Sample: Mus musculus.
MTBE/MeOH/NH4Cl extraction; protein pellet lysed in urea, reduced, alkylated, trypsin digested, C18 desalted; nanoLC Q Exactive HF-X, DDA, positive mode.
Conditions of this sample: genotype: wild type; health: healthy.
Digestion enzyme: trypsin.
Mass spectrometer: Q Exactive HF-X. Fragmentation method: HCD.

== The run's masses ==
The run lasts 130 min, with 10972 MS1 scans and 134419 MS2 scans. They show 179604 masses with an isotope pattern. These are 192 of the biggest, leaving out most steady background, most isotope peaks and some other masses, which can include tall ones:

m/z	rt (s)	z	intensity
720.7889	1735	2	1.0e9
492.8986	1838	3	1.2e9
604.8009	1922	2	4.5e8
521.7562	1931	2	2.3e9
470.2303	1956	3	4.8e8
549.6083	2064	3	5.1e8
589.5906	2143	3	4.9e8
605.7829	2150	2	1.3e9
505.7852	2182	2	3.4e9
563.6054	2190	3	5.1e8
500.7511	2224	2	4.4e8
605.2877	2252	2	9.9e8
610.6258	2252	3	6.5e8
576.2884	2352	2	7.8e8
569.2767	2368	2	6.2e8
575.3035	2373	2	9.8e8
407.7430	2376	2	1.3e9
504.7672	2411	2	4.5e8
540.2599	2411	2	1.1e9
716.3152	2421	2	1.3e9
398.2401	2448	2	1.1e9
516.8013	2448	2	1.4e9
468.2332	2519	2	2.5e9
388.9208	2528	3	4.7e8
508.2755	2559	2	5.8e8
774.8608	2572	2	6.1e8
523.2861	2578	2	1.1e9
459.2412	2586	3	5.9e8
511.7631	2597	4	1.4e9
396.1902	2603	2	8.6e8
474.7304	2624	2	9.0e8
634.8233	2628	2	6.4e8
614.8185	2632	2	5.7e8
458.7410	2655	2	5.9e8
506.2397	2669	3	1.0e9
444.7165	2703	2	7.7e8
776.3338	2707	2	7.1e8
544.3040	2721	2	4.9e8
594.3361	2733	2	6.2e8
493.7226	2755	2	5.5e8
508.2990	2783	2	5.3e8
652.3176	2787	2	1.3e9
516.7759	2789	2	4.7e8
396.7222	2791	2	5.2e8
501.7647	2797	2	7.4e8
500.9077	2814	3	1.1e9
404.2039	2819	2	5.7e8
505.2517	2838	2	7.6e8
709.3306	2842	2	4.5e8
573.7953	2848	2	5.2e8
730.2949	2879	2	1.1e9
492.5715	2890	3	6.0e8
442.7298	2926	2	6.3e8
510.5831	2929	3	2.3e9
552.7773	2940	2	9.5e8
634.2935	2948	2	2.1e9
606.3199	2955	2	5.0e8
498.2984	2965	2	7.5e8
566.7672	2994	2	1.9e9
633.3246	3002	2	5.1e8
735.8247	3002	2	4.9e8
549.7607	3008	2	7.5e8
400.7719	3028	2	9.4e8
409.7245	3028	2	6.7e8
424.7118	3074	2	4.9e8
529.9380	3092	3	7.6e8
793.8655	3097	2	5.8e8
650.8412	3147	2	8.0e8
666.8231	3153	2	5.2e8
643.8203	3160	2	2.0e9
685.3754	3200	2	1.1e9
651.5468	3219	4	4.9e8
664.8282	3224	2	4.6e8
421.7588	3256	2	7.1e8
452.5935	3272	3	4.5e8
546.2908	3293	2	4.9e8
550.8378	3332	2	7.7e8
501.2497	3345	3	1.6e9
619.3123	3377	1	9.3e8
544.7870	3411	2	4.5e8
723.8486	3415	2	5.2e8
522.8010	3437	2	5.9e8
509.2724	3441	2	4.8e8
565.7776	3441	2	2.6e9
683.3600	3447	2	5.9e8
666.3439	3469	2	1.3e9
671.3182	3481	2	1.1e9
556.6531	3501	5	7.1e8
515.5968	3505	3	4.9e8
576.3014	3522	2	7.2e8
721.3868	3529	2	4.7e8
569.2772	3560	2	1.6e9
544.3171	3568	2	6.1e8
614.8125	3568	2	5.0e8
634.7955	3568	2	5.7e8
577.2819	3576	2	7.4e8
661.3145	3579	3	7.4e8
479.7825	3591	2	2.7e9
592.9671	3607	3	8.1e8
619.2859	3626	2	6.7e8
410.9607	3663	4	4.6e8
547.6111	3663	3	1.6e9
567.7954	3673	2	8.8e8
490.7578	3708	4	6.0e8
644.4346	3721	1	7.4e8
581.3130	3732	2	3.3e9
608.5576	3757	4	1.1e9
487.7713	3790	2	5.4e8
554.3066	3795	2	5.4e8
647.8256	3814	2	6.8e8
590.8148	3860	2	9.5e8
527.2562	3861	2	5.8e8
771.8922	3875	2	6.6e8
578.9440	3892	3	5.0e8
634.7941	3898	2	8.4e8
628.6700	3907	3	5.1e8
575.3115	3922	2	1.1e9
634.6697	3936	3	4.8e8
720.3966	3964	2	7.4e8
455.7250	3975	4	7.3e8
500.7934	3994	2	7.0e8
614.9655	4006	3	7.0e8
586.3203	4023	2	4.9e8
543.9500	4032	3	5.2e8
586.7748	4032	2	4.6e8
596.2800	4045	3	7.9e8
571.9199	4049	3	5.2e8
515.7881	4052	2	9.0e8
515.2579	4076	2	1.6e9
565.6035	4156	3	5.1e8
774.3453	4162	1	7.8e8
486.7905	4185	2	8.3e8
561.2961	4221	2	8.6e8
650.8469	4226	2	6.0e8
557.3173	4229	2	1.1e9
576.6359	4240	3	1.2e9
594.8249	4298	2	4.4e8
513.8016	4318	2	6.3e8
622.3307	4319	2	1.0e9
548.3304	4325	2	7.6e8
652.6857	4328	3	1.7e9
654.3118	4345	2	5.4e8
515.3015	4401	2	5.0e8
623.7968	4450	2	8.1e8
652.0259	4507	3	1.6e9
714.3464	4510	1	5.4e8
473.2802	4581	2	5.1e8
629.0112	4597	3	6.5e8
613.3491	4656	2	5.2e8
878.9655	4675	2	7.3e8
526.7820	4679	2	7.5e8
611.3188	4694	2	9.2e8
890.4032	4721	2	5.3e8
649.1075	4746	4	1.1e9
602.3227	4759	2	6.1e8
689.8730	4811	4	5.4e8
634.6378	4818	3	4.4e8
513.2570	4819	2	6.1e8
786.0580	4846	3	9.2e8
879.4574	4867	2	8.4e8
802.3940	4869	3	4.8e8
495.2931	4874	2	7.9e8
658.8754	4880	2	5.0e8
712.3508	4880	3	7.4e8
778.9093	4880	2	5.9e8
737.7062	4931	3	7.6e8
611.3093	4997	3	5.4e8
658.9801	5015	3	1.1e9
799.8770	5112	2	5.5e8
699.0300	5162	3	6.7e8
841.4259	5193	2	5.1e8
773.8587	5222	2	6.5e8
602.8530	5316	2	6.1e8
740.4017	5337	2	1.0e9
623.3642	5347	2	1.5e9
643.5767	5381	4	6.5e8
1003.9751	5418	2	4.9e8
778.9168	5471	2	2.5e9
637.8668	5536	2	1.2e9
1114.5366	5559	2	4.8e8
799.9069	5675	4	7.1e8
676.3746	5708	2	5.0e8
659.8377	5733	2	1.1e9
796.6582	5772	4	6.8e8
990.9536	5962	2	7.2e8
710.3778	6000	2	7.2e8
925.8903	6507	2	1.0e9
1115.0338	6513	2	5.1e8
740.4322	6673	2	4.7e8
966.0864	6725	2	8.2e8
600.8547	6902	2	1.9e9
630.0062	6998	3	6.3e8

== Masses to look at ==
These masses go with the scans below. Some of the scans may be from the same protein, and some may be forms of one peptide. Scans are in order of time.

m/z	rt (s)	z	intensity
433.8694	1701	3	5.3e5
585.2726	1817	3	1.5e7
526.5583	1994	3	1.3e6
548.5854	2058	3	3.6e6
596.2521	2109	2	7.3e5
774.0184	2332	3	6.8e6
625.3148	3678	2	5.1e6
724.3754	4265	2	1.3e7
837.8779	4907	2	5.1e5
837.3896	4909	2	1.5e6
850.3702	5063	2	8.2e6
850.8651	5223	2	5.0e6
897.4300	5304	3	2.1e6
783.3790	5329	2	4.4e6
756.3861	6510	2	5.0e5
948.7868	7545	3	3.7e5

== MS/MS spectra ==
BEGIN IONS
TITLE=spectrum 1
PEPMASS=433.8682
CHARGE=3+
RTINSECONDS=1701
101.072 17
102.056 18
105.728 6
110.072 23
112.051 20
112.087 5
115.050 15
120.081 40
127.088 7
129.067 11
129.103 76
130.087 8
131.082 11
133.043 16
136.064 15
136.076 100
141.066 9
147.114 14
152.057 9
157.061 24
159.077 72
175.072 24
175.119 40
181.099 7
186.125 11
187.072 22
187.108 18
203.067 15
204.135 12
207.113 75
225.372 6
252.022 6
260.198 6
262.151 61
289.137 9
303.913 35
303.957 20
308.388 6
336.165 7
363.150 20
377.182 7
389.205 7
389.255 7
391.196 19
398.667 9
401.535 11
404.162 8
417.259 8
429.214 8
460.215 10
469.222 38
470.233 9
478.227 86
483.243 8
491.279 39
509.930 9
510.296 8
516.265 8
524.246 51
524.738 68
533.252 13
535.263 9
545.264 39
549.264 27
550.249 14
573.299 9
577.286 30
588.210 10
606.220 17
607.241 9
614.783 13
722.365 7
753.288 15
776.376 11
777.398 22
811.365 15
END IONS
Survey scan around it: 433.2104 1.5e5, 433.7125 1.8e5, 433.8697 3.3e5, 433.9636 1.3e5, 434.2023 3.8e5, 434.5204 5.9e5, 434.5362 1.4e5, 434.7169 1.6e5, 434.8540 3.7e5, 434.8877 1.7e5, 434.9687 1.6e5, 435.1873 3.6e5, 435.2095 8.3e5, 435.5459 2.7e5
Proposed sequence: AYQC[Carbamidomethyl]SIC[Carbamidomethyl]NKR
Confidence: 99%
Matched peaks: 101.072 = immonium Q, 112.087 = immonium R-NH3, 133.043 = immonium C(cam), 136.076 = immonium Y, 175.119 = y1, 207.113 = a2, 389.205 = y6++, 417.259 = y3, 460.215 = y7-H2O++, 469.222 = y7++, 524.246 = y8-H2O++, 524.738 = y8-NH3++, 533.252 = y8++, 577.286 = y4, 614.783 = y9++, 777.398 = y6
Likely also present: SDC[Carbamidomethyl]KDFASESR, charge 3, m/z 434.52; its peaks: 203.067 = b2, 262.151 = y2, 391.196 = y3, 478.227 = y4, 549.264 = y5, 606.220 = b5, 753.288 = b6, 811.365 = y7

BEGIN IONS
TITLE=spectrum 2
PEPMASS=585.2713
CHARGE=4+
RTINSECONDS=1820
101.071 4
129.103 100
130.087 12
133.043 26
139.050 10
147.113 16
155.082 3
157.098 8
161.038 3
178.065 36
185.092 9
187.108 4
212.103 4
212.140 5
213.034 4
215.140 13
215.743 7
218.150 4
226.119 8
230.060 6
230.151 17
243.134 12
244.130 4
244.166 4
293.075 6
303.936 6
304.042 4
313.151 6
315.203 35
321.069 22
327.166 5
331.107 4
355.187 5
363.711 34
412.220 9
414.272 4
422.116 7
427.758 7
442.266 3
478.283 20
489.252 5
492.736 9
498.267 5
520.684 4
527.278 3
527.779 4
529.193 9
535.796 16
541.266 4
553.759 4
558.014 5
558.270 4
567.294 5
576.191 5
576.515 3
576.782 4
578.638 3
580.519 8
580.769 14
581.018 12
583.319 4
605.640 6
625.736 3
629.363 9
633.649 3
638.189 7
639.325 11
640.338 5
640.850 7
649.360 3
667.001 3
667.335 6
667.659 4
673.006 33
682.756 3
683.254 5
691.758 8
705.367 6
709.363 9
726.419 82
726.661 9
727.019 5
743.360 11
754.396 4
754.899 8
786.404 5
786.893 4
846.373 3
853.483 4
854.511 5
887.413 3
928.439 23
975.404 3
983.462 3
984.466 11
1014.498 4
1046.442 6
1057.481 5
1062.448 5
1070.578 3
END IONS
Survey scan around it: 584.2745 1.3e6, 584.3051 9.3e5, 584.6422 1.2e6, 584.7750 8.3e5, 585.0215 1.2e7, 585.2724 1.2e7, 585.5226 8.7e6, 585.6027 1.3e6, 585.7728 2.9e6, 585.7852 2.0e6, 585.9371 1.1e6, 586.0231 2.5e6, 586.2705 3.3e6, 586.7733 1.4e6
Proposed sequence: C[Carbamidomethyl]C[Carbamidomethyl]TTDKC[Carbamidomethyl]NQVDTKPSQVPAK as its M+1 isotope
Confidence: 95%
Matched peaks: 101.071 = immonium Q, 129.103 = y1-H2O, 130.087 = y1-NH3, 133.043 = a1, 147.113 = y1, 157.098 = int PS-CO, 185.092 = int PS, 212.140 = int TK-H2O, 218.150 = y2, 230.151 = int TK, 244.130 = int DK, 293.075 = a2, 313.151 = int PSQ, 315.203 = y3, 321.069 = b2, 363.711 = y7++, 412.220 = int PSQV, 414.272 = y4, 422.116 = b3, 427.758 = y8++, 478.283 = y9++, 520.684 = b8++, 527.278 = y10-NH3++, 527.779 = y10-NH3++ M+1, 535.796 = y10++, 567.294 = y15+++, 580.519 = parent-H2O++++, 580.769 = parent-NH3++++, 581.018 = parent-NH3++++ M+1, 605.640 = y16+++, 625.736 = b10-NH3++, 629.363 = y6, 638.189 = b5, 639.325 = y17+++, 640.850 = y12-NH3++, 649.360 = y12++, 673.006 = y18+++, 682.756 = b11-H2O++, 683.254 = b11-NH3++, 691.758 = b11++, 726.419 = y7, 786.404 = y14++, 854.511 = y8, 1070.578 = y10

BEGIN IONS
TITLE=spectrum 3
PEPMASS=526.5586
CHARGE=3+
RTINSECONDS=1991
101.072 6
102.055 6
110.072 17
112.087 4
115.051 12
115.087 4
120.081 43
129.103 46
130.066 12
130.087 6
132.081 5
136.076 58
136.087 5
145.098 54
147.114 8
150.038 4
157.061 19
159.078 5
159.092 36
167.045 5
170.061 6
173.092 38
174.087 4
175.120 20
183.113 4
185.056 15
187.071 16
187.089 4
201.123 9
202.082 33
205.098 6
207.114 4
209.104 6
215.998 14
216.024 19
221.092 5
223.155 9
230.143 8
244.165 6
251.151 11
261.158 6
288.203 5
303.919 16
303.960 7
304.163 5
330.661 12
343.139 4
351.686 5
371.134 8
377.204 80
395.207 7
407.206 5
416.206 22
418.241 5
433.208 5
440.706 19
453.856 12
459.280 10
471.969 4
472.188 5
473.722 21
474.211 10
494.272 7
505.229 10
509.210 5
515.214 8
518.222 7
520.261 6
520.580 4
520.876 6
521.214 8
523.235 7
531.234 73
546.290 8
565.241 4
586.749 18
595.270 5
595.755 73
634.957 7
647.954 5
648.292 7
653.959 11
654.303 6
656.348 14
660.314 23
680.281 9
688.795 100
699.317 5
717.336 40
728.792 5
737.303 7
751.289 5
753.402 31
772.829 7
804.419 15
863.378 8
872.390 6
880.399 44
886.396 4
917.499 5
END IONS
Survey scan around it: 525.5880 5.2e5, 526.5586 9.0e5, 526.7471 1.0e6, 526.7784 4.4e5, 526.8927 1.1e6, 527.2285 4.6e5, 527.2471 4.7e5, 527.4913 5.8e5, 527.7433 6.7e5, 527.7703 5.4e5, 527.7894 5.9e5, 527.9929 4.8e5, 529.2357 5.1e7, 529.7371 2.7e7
Proposed sequence: SNWEDDEQDRQR
Confidence: 99%
Matched peaks: 101.072 = immonium Q, 102.055 = immonium E, 112.087 = immonium R-NH3, 159.092 = immonium W, 174.087 = a2, 175.120 = y1, 185.056 = b2-NH3, 202.082 = b2, 230.143 = y3++, 351.686 = y5++, 371.134 = b3-NH3, 407.206 = y6-H2O++, 416.206 = y6++, 459.280 = y3, 473.722 = y7++, 531.234 = y8++, 586.749 = y9-H2O++, 595.755 = y9++, 680.281 = y10-NH3++, 688.795 = y10++, 737.303 = y11-NH3++

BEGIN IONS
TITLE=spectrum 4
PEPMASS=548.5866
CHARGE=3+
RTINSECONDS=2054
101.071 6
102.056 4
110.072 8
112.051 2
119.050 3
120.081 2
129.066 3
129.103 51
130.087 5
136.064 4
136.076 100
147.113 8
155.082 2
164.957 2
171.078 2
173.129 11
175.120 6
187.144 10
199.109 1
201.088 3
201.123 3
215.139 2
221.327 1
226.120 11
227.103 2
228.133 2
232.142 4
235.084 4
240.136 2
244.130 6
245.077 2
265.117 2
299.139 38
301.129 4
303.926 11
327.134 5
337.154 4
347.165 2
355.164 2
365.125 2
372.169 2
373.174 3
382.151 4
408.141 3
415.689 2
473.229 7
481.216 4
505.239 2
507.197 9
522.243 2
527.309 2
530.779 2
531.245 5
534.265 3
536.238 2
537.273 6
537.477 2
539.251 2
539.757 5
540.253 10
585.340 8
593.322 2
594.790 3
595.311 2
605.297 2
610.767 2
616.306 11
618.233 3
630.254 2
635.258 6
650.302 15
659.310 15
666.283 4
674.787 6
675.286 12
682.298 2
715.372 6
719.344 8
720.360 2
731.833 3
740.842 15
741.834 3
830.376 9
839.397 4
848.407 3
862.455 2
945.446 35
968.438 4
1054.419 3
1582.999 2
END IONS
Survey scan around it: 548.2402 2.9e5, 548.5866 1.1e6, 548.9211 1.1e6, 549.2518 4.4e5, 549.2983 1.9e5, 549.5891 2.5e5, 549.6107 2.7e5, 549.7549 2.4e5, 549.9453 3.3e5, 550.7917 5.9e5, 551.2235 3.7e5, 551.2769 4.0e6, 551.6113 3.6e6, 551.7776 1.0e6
Proposed sequence: YYEDKPEGGAC[Carbamidomethyl]AGVK
Confidence: 99%
Matched peaks: 101.071 = int GA-CO, 102.056 = immonium E, 129.066 = int GA, 129.103 = y1-H2O, 130.087 = y1-NH3, 136.076 = immonium Y, 147.113 = y1, 199.109 = int PE-CO, 227.103 = int PE, 228.133 = int AGV, 244.130 = int DK, 245.077 = int ED, 299.139 = a2, 327.134 = b2, 355.164 = int EDK-H2O, 373.174 = int EDK, 408.141 = int YED, 415.689 = y9-H2O++, 473.229 = y10++, 534.265 = y5, 536.238 = int YEDK, 537.273 = y11++, 594.790 = y12++, 650.302 = y13-H2O++, 659.310 = y13++, 719.344 = y8, 731.833 = y14-H2O++, 740.842 = y14++, 830.376 = y9-H2O, 848.407 = y9, 945.446 = y10

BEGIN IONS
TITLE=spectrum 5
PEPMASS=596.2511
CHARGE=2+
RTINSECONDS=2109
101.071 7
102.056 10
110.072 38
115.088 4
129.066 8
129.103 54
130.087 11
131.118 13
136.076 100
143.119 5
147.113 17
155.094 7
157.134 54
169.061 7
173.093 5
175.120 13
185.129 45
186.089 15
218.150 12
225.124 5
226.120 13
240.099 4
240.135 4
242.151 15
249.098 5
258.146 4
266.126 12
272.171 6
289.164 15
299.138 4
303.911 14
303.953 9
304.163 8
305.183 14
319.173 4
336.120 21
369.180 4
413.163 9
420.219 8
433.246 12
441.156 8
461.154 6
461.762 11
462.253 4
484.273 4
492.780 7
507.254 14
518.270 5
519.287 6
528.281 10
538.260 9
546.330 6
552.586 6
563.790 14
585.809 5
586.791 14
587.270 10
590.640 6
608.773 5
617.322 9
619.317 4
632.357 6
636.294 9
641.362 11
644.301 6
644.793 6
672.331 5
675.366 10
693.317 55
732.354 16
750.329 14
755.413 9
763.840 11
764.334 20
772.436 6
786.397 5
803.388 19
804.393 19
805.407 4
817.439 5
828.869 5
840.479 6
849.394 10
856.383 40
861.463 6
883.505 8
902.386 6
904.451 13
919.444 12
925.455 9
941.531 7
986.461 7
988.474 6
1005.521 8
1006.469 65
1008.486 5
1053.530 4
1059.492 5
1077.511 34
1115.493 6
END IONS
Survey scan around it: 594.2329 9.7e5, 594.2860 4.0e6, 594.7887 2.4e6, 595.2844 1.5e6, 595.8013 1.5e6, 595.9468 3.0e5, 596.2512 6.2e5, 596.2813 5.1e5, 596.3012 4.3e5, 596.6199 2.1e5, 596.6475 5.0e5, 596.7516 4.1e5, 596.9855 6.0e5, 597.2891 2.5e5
Proposed sequence: DGYYGESTSGR
Confidence: 99%
Matched peaks: 102.056 = immonium E, 136.076 = immonium Y, 175.120 = y1, 319.173 = y3, 336.120 = b3, 420.219 = y4, 507.254 = y5, 636.294 = y6, 693.317 = y7, 856.383 = y8
Likely also present: IASDEEIQGTK, charge 2, m/z 595.80; its peaks: 147.113 = y1, 185.129 = b2, 305.183 = y3, 546.330 = y5, 675.366 = y6, 919.444 = y8, 1006.469 = y9, 1077.511 = y10

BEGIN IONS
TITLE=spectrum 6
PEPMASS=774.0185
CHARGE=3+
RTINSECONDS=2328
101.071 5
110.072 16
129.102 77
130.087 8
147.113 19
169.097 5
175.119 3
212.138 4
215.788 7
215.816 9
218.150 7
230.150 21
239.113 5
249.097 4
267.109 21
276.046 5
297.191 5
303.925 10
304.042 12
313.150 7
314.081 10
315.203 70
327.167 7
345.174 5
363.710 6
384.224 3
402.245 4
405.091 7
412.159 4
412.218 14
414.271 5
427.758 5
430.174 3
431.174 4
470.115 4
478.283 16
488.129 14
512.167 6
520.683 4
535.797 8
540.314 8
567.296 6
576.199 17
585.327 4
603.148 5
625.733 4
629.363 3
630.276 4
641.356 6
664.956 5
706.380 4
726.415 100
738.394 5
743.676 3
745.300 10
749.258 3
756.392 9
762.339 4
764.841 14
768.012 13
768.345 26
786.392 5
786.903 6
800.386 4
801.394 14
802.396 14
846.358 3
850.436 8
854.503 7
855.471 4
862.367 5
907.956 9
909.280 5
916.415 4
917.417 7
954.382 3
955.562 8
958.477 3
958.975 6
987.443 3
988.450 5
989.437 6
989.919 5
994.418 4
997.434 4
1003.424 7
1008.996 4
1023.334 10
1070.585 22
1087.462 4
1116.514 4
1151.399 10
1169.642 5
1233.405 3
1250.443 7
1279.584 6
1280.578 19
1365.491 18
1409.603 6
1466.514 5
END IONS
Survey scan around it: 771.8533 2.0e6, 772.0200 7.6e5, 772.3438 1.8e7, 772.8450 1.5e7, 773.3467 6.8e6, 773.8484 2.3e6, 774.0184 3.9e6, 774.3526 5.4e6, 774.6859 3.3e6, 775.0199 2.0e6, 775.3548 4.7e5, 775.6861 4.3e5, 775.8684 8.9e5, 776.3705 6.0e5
Proposed sequence: C[Pyro-carbamidomethyl]C[Carbamidomethyl]TTDKC[Carbamidomethyl]NQVDTKPSQVPAK
Confidence: 90%
Matched peaks: 101.071 = immonium Q, 129.102 = y1-H2O, 130.087 = y1-NH3, 147.113 = y1, 169.097 = int PA, 212.138 = int TK-H2O, 218.150 = y2, 230.150 = int TK, 276.046 = a2, 297.191 = y3-H2O, 304.042 = b2, 313.150 = int PSQ, 315.203 = y3, 327.167 = int TDK-H2O, 345.174 = int TDK, 363.710 = y7++, 405.091 = b3, 412.218 = int PSQV, 414.271 = y4, 427.758 = y8++, 478.283 = y9++, 488.129 = b4-H2O, 512.167 = b8++, 535.797 = y10++, 576.199 = b9++, 585.327 = y11++, 603.148 = b5-H2O, 625.733 = b10++, 629.363 = y6, 706.380 = y13++, 726.415 = y7, 749.258 = b6, 768.012 = parent-H2O+++, 768.345 = parent-NH3+++, 786.392 = y14++, 846.358 = b14++, 850.436 = y15++, 854.503 = y8, 907.956 = y16++, 909.280 = b7, 955.562 = y9, 958.477 = y17++, 958.975 = y17++ M+1, 994.418 = b17-H2O++, 1003.424 = b17++, 1008.996 = y18++, 1023.334 = b8, 1070.585 = y10, 1087.462 = b19++, 1151.399 = b9, 1169.642 = y11, 1250.443 = b10, 1365.491 = b11, 1466.514 = b12

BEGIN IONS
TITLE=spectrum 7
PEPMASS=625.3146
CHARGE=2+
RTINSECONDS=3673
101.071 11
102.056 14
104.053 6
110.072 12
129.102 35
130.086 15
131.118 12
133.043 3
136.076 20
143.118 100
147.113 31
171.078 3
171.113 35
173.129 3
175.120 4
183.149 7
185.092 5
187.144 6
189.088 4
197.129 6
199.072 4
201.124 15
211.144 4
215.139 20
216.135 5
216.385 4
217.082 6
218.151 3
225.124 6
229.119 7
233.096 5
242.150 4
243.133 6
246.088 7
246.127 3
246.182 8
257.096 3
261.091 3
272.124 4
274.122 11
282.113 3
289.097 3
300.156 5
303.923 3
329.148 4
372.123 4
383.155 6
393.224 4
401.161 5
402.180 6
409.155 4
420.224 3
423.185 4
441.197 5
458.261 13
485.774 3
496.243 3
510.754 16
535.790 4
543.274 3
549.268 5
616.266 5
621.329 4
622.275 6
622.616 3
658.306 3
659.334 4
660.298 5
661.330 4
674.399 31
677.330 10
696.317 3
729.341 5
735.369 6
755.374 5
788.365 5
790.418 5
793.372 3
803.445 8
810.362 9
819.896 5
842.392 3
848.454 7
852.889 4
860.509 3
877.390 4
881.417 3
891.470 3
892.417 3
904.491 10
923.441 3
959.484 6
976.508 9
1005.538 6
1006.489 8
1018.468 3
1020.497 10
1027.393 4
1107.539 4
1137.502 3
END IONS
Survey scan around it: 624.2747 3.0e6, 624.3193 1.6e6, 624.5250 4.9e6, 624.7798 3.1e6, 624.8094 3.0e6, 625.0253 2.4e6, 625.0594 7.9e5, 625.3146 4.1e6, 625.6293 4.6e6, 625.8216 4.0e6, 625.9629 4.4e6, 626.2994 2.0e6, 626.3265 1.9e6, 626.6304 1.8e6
Proposed sequence: LC[Carbamidomethyl]QLNYPDVK
Confidence: 99%
Matched peaks: 101.071 = immonium Q, 129.102 = y1-H2O, 130.086 = y1-NH3, 133.043 = immonium C(cam), 136.076 = immonium Y, 147.113 = y1, 246.127 = a2, 246.182 = y2, 274.122 = b2, 402.180 = b3, 458.261 = y4, 621.329 = y5, 735.369 = y6, 848.454 = y7, 959.484 = y8-NH3, 976.508 = y8

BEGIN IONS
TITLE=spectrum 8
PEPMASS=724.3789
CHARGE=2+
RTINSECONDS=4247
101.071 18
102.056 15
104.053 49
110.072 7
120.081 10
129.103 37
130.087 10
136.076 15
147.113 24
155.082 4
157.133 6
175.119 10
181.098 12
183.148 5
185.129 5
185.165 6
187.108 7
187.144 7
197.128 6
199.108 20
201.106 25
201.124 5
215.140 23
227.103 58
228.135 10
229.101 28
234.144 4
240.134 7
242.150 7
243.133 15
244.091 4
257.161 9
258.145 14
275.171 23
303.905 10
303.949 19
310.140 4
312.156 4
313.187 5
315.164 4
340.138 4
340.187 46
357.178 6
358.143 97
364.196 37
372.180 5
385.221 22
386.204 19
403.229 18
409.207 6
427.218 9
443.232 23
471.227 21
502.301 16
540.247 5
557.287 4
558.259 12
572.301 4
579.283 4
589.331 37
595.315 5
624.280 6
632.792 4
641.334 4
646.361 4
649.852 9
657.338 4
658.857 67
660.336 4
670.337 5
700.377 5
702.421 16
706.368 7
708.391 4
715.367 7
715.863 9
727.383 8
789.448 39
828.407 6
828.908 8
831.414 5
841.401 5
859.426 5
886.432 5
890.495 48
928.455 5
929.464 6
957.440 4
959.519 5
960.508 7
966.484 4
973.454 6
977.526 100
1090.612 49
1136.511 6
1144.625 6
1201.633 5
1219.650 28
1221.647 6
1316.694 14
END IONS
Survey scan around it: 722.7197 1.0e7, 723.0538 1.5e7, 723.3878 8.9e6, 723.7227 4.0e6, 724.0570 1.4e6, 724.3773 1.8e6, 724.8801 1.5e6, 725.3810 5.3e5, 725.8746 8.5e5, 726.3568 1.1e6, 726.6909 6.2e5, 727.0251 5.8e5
Proposed sequence: MPELSTSLSVQQK
Confidence: 99%
Matched peaks: 101.071 = immonium Q, 102.056 = immonium E, 104.053 = immonium M, 129.103 = y1-H2O, 130.087 = y1-NH3, 147.113 = y1, 187.108 = int SV, 199.108 = int PE-CO, 201.106 = a2, 201.124 = int LS, 215.140 = int EL-CO, 227.103 = int PE, 228.135 = int VQ, 229.101 = b2, 243.133 = int EL, 257.161 = y2-H2O, 258.145 = y2-NH3, 275.171 = y2, 315.164 = int SVQ, 340.187 = int PEL, 358.143 = b3, 385.221 = y3-H2O, 386.204 = y3-NH3, 403.229 = y3, 427.218 = int PELS, 443.232 = a4, 471.227 = b4, 502.301 = y4, 540.247 = b5-H2O, 558.259 = b5, 572.301 = y5-NH3, 589.331 = y5, 649.852 = y12-H2O++, 658.857 = y12++, 702.421 = y6, 715.367 = parent-H2O++, 715.863 = parent-NH3++, 789.448 = y7, 859.426 = b8, 890.495 = y8, 959.519 = y9-H2O, 960.508 = y9-NH3, 977.526 = y9, 1090.612 = y10, 1201.633 = y11-H2O, 1219.650 = y11

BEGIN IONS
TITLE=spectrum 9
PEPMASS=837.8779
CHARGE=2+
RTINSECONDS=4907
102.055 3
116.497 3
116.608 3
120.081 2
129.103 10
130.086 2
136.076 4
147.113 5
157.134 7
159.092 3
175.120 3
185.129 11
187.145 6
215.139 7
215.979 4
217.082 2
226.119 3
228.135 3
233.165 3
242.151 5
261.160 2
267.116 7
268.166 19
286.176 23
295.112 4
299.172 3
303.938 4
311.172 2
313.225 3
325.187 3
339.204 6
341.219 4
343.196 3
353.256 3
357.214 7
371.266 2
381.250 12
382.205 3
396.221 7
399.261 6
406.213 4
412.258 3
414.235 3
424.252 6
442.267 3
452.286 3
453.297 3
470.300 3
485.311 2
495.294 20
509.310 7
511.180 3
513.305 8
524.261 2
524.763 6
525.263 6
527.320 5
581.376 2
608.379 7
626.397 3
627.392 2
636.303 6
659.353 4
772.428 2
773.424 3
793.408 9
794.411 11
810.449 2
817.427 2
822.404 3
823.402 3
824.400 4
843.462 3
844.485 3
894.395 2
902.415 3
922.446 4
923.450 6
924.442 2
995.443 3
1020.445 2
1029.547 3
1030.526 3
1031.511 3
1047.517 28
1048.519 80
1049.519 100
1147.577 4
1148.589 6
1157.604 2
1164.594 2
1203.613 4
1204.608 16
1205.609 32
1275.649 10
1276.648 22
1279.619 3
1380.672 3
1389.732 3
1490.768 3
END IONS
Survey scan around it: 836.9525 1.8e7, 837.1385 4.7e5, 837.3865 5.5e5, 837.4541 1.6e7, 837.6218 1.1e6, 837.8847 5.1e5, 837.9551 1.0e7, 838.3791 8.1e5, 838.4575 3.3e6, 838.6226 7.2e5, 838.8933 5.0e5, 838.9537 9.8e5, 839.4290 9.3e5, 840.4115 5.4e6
Proposed sequence: unidentified

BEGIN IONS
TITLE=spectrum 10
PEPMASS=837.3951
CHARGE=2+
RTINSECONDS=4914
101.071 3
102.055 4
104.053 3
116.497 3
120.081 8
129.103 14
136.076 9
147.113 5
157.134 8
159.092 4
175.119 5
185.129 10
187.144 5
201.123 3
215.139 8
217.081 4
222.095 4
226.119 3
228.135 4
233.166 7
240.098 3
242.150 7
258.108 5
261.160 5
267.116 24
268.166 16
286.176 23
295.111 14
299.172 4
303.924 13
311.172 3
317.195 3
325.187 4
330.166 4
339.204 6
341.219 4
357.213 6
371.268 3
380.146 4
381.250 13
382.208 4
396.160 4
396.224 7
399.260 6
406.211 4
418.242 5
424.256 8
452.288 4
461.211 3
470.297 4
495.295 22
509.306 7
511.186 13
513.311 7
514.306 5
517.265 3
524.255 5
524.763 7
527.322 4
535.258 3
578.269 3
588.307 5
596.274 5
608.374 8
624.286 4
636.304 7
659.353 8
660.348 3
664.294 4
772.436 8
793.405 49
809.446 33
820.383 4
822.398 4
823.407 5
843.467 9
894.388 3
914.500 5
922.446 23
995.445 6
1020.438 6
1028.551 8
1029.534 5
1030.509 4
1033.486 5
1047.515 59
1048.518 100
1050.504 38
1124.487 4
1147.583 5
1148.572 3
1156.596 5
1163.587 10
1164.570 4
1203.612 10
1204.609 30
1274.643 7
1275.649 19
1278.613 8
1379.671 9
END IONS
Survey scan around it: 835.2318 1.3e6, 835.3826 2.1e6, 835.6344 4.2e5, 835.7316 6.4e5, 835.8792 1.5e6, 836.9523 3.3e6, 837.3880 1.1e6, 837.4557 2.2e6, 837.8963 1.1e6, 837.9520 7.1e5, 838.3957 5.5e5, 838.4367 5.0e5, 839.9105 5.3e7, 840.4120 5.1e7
Proposed sequence: MYTDIQEPMFTAAR
Confidence: 90%
Matched peaks: 101.071 = immonium Q, 102.055 = immonium E, 104.053 = immonium M, 120.081 = immonium F, 136.076 = immonium Y, 175.119 = y1, 267.116 = a2, 295.111 = b2, 317.195 = y3, 330.166 = int TDI, 380.146 = int YTD, 396.160 = b3, 418.242 = y4, 511.186 = b4, 793.405 = y7, 922.446 = y8, 1033.486 = y9-NH3, 1050.504 = y9, 1163.587 = y10, 1278.613 = y11, 1379.671 = y12
Likely also present: AITIAGVPQSVTEC[Carbamidomethyl]VK, charge 2, m/z 836.95; its peaks: 147.113 = y1, 185.129 = b2, 286.176 = b3, 399.260 = b4, 406.211 = y3, 470.297 = b5, 527.322 = b6, 535.258 = y4, 636.304 = y5, 822.398 = y7, 1047.515 = y9, 1203.612 = y11, 1274.643 = y12

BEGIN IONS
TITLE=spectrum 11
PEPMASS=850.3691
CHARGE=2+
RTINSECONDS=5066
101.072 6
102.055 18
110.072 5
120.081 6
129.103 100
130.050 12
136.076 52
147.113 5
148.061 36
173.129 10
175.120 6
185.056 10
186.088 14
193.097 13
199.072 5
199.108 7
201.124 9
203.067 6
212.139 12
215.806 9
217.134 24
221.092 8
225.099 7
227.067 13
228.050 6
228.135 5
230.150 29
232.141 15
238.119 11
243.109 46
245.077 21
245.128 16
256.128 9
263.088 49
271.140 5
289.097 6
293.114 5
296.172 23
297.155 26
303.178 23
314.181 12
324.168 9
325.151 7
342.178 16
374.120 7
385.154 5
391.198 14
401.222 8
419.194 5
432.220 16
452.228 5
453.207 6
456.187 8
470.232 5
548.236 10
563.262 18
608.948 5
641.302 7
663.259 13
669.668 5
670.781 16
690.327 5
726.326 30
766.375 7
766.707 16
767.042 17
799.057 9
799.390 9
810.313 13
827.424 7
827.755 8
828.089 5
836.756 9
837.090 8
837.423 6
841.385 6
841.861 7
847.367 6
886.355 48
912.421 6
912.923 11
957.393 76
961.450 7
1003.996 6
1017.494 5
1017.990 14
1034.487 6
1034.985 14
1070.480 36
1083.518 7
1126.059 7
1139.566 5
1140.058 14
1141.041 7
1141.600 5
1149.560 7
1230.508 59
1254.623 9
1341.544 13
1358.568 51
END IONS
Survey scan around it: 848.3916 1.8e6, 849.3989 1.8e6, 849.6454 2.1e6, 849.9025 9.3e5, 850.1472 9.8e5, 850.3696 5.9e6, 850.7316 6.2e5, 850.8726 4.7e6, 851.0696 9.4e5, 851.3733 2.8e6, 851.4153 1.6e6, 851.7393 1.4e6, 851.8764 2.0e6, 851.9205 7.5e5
Proposed sequence: ANGVQC[Carbamidomethyl]LAC[Carbamidomethyl]YMEAGR
Confidence: 99%
Matched peaks: 101.072 = immonium Q, 102.055 = immonium E, 136.076 = immonium Y, 175.120 = y1, 186.088 = b2, 225.099 = b3-H2O, 232.141 = y2, 243.109 = b3, 271.140 = int NGV, 303.178 = y3, 314.181 = a4, 324.168 = b4-H2O, 325.151 = b4-NH3, 342.178 = b4, 432.220 = y4, 452.228 = b5-H2O, 453.207 = b5-NH3, 470.232 = b5, 563.262 = y5, 670.781 = y11-H2O++, 726.326 = y6, 841.861 = parent-NH3++, 886.355 = y7, 957.393 = y8, 1070.480 = y9, 1230.508 = y10, 1341.544 = y11-NH3, 1358.568 = y11

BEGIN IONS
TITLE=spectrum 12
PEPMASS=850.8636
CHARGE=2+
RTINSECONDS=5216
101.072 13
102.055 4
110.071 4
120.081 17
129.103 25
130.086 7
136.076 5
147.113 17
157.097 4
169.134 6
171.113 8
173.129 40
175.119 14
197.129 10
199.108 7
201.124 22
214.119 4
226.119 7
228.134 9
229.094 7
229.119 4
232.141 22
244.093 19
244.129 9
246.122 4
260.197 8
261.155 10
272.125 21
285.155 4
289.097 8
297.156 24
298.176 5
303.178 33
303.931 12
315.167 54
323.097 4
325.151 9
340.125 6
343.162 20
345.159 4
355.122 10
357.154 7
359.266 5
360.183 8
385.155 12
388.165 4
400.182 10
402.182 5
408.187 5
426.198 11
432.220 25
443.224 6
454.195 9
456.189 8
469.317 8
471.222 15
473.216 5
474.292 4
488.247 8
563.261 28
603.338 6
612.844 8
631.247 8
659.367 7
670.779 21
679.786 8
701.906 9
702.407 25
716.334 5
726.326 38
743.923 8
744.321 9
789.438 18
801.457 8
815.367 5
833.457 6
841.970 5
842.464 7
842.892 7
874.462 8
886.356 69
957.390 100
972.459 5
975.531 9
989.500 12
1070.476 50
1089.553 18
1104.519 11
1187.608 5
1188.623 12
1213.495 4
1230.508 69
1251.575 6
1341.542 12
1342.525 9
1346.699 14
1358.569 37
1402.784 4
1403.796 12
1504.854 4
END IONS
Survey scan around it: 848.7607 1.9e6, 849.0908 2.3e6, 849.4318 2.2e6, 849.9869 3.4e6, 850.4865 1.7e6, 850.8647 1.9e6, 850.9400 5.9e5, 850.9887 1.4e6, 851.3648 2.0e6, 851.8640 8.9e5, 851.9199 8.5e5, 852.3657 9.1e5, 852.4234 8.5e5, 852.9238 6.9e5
Compared with scan 11, the neutral mass is about 0.99 Da heavier. The peaks in common include that scan's y4, y5, y6, y7, y8, y9, y10 and y11. Moved by the same mass: that scan's b3 to 244.093, b4 to 343.162, b5 to 471.222.
Proposed sequence: AN[Deamidated]GVQC[Carbamidomethyl]LAC[Carbamidomethyl]YMEAGR
Confidence: 98%
Matched peaks: 101.072 = immonium Q, 102.055 = immonium E, 129.103 = int GV-CO, 136.076 = immonium Y, 157.097 = int GV, 175.119 = y1, 228.134 = int VQ, 232.141 = y2, 244.093 = b3, 272.125 = int N[Deamidated]GV, 285.155 = int GVQ, 289.097 = int QC[Carbamidomethyl], 303.178 = y3, 315.167 = a4, 325.151 = b4-H2O, 343.162 = b4, 345.159 = int C[Carbamidomethyl]LA, 388.165 = int VQC[Carbamidomethyl], 400.182 = int N[Deamidated]GVQ, 402.182 = int QC[Carbamidomethyl]L, 432.220 = y4, 443.224 = a5, 454.195 = b5-NH3, 471.222 = b5, 473.216 = int QC[Carbamidomethyl]LA, 563.261 = y5, 631.247 = b6, 670.779 = y11-H2O++, 679.786 = y11++, 726.326 = y6, 815.367 = b8, 886.356 = y7, 957.390 = y8, 1070.476 = y9, 1230.508 = y10, 1341.542 = y11-NH3, 1358.569 = y11

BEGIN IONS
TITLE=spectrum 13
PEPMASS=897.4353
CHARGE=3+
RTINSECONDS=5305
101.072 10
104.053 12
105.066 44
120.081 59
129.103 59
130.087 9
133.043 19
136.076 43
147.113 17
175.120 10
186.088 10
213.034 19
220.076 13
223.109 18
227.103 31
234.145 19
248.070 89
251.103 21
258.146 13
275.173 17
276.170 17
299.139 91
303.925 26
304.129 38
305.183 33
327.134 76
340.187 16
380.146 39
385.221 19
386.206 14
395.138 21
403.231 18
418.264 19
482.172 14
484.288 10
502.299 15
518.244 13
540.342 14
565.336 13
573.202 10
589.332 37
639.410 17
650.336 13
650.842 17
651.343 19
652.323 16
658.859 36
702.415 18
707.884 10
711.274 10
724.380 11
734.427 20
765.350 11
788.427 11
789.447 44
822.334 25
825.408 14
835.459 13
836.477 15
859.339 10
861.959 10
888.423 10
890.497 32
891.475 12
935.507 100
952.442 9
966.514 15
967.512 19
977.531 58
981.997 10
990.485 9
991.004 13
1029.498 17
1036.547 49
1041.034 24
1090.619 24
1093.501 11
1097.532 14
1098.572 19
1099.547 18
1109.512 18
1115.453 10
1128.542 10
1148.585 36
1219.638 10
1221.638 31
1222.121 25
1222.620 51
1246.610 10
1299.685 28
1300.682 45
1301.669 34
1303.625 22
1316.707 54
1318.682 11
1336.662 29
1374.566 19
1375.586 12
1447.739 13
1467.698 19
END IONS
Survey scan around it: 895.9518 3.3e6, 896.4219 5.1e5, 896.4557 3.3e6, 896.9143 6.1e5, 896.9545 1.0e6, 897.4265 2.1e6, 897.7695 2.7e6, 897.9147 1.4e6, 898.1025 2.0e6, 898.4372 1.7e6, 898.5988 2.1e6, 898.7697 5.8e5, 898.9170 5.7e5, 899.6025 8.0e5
Relative to scan 8, the neutral mass is about 1242.54 Da heavier. The peaks in common include scan 8's y5, y6, y7, y8, y9, y10, y11 and y12++.
Proposed sequence: SC[Carbamidomethyl]FSQTQEFKMPELSTSLSVQQK
Confidence: 99%
Matched peaks: 101.072 = immonium Q, 104.053 = immonium M, 120.081 = immonium F, 129.103 = y1-H2O, 130.087 = y1-NH3, 133.043 = immonium C(cam), 147.113 = y1, 220.076 = a2, 248.070 = b2, 258.146 = y2-NH3, 275.173 = y2, 340.187 = int PEL, 385.221 = y3-H2O, 386.206 = y3-NH3, 395.138 = b3, 403.231 = y3, 482.172 = b4, 484.288 = y4-H2O, 502.299 = y4, 589.332 = y5, 650.336 = y12-NH3++, 650.842 = y12-NH3++ M+1, 651.343 = y12-NH3++ M+2, 658.859 = y12++, 702.415 = y6, 711.274 = b6, 724.380 = y13++, 788.427 = y14++, 789.447 = y7, 861.959 = y15++, 890.497 = y8, 977.531 = y9, 981.997 = y17-NH3++, 1041.034 = y18++, 1090.619 = y10, 1115.453 = b9, 1148.585 = y20++, 1219.638 = y11, 1222.121 = y21++, 1222.620 = y21++ M+1, 1299.685 = y12-NH3, 1300.682 = y12-NH3 M+1, 1316.707 = y12, 1374.566 = b11, 1447.739 = y13

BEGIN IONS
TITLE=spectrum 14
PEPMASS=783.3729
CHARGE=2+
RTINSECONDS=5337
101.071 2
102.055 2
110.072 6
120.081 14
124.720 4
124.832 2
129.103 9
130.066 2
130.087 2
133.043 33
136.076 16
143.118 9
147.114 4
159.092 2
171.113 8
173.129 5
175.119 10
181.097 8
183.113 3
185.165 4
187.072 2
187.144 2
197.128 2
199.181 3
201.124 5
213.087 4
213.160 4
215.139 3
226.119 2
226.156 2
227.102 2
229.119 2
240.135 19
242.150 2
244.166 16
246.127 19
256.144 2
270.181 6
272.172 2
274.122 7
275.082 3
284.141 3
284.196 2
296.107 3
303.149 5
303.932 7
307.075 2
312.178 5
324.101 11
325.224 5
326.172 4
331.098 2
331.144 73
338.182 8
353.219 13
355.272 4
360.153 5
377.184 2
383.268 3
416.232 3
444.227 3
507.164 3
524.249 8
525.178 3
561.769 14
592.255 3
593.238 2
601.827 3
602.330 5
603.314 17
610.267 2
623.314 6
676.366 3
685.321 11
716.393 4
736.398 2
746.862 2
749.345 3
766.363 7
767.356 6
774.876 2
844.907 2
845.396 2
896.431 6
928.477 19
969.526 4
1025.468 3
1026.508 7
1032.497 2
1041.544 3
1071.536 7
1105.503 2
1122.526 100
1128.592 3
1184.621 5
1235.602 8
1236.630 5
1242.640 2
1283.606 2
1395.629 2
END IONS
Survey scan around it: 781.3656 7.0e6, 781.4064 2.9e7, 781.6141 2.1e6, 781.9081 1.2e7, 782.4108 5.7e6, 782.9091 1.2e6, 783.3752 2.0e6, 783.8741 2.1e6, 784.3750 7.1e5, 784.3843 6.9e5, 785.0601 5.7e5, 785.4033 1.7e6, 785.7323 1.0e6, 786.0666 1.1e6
Proposed sequence: GIC[Carbamidomethyl]IPEC[Carbamidomethyl]IVGEYR
Confidence: 90%
Matched peaks: 102.055 = immonium E, 133.043 = immonium C(cam), 136.076 = immonium Y, 143.118 = a2, 171.113 = b2, 175.119 = y1, 185.165 = int IV-CO, 187.072 = int GE, 213.160 = int IV, 227.102 = int PE, 246.127 = int IC[Carbamidomethyl]-CO, 270.181 = int IVG, 274.122 = int IC[Carbamidomethyl], 303.149 = a3, 331.144 = b3, 338.182 = y2, 416.232 = a4, 444.227 = b4, 524.249 = y4, 561.769 = y9++, 623.314 = y5, 736.398 = y6, 896.431 = y7, 1025.468 = y8, 1105.503 = y9-NH3, 1122.526 = y9, 1235.602 = y10, 1395.629 = y11

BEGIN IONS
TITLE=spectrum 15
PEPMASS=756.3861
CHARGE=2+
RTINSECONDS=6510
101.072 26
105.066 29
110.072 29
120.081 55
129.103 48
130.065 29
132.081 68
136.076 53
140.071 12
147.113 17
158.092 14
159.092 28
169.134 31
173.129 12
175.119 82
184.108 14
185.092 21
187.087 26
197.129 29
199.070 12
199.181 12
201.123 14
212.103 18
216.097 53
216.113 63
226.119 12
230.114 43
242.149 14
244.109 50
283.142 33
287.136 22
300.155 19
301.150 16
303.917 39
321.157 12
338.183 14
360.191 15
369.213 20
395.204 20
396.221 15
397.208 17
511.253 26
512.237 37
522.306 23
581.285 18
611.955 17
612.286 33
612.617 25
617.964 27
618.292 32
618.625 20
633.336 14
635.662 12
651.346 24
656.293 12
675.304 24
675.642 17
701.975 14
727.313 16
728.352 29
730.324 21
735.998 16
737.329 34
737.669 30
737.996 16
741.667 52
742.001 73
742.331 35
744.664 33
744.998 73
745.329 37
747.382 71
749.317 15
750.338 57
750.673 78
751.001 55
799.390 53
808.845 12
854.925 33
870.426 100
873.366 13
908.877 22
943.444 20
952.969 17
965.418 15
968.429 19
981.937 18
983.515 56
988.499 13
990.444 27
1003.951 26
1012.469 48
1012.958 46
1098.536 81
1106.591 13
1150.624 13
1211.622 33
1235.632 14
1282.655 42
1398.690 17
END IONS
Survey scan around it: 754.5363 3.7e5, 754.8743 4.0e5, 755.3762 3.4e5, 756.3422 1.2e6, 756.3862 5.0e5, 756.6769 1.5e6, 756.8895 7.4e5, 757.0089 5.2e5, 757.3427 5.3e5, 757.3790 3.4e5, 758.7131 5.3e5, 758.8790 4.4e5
Proposed sequence: QTALDIAAFWGYR
Confidence: 99%
Matched peaks: 101.072 = a1, 120.081 = immonium F, 136.076 = immonium Y, 158.092 = y1-NH3, 159.092 = immonium W, 175.119 = y1, 212.103 = b2-H2O, 230.114 = b2, 283.142 = b3-H2O, 300.155 = int ALD, 301.150 = b3, 321.157 = y2-NH3, 338.183 = y2, 395.204 = y3, 396.221 = b4-H2O, 397.208 = b4-NH3, 511.253 = b5-H2O, 512.237 = b5-NH3, 581.285 = y4, 728.352 = y5, 747.382 = parent-H2O++, 799.390 = y6, 870.426 = y7, 983.515 = y8, 1098.536 = y9, 1211.622 = y10, 1282.655 = y11

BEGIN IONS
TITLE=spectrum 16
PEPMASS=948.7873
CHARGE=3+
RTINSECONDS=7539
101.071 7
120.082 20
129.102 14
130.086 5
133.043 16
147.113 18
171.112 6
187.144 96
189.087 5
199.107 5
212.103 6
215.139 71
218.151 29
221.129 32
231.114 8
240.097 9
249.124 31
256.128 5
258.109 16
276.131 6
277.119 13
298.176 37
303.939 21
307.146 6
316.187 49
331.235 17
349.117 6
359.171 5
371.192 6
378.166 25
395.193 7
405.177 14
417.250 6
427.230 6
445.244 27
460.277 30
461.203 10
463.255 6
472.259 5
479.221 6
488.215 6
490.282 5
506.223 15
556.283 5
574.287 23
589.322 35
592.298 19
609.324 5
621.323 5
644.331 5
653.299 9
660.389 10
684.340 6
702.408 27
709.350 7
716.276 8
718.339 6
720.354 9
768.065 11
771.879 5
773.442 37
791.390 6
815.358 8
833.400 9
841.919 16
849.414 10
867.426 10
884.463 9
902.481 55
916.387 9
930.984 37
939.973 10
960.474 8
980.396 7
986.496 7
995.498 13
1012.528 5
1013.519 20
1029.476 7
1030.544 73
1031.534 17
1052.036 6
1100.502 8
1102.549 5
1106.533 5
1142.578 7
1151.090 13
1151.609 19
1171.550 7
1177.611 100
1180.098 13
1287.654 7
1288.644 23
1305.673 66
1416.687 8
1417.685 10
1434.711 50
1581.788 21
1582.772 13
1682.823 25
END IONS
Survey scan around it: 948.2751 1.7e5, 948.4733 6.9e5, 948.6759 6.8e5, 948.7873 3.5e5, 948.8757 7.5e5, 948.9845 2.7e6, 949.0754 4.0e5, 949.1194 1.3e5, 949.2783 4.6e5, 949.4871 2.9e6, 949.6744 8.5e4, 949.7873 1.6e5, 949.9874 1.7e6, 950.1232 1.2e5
Proposed sequence: ARGPTGVEMEALTSAAMAALTVYDMC[Carbamidomethyl]K
Confidence: 90%
Matched peaks: 129.102 = y1-H2O, 130.086 = y1-NH3, 133.043 = immonium C(cam), 147.113 = y1, 307.146 = y2, 506.223 = b10-NH3++, 716.276 = y5, 771.879 = b16++, 815.358 = y6, 916.387 = y7, 1029.476 = y8, 1100.502 = y9, 1171.550 = y10
Likely also present: TITFEQFQEALEELAK, charge 2, m/z 948.99; its peaks: 215.139 = b2, 218.151 = y2, 316.187 = b3, 331.235 = y3, 460.277 = y4, 463.255 = b4, 589.322 = y5, 592.298 = b5, 702.408 = y6, 720.354 = b6, 773.442 = y7, 867.426 = b7, 902.481 = y8, 1030.544 = y9, 1177.611 = y10, 1305.673 = y11, 1434.711 = y12, 1581.788 = y13, 1682.823 = y14

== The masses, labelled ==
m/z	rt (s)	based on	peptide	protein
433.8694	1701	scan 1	AYQC[Carbamidomethyl]SIC[Carbamidomethyl]NKR	Zbtb20
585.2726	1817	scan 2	C[Carbamidomethyl]C[Carbamidomethyl]TTDKC[Carbamidomethyl]NQVDTKPSQVPAK as its M+1 isotope	UPAR/Ly6 domain-containing protein (Q9D8K1)
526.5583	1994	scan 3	SNWEDDEQDRQR	Dnajb6
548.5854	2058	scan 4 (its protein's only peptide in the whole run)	YYEDKPEGGAC[Carbamidomethyl]AGVK	Coa5 (rests on one peptide)
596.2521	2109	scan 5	DGYYGESTSGR	Pcsk5
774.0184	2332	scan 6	C[Pyro-carbamidomethyl]C[Carbamidomethyl]TTDKC[Carbamidomethyl]NQVDTKPSQVPAK	UPAR/Ly6 domain-containing protein (Q9D8K1)
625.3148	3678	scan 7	LC[Carbamidomethyl]QLNYPDVK	Nudt12
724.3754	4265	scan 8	MPELSTSLSVQQK	UPAR/Ly6 domain-containing protein (Q9D8K1)
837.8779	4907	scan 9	no label	-
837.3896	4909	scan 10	MYTDIQEPMFTAAR	Ubqln4
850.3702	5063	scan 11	ANGVQC[Carbamidomethyl]LAC[Carbamidomethyl]YMEAGR	UPAR/Ly6 domain-containing protein (Q9D8K1)
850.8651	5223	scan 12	AN[Deamidated]GVQC[Carbamidomethyl]LAC[Carbamidomethyl]YMEAGR	UPAR/Ly6 domain-containing protein (Q9D8K1)
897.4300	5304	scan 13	SC[Carbamidomethyl]FSQTQEFKMPELSTSLSVQQK	UPAR/Ly6 domain-containing protein (Q9D8K1)
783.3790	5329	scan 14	GIC[Carbamidomethyl]IPEC[Carbamidomethyl]IVGEYR	Pcsk5
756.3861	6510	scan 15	QTALDIAAFWGYR	Nudt12
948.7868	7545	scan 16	ARGPTGVEMEALTSAAMAALTVYDMC[Carbamidomethyl]K	Mocs1

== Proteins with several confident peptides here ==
- Scans 2, 6, 8, 11, 12 and 13: 4 peptides of UPAR/Ly6 domain-containing protein (1810065E05Rik, Q9D8K1). These scans cover residues 50-72 and 100-134 of its 235 residues.
- Scans 5 and 14: 2 peptides of Proprotein convertase subtilisin/kexin type 5 (Pcsk5, Q04592). These scans cover residues 1581-1591 and 1673-1685 of its 1877 residues.
- Scans 7 and 15: 2 peptides of NAD-capped RNA hydrolase NUDT12 (Nudt12, Q9DCN1). These scans cover residues 80-92 and 176-185 of its 462 residues.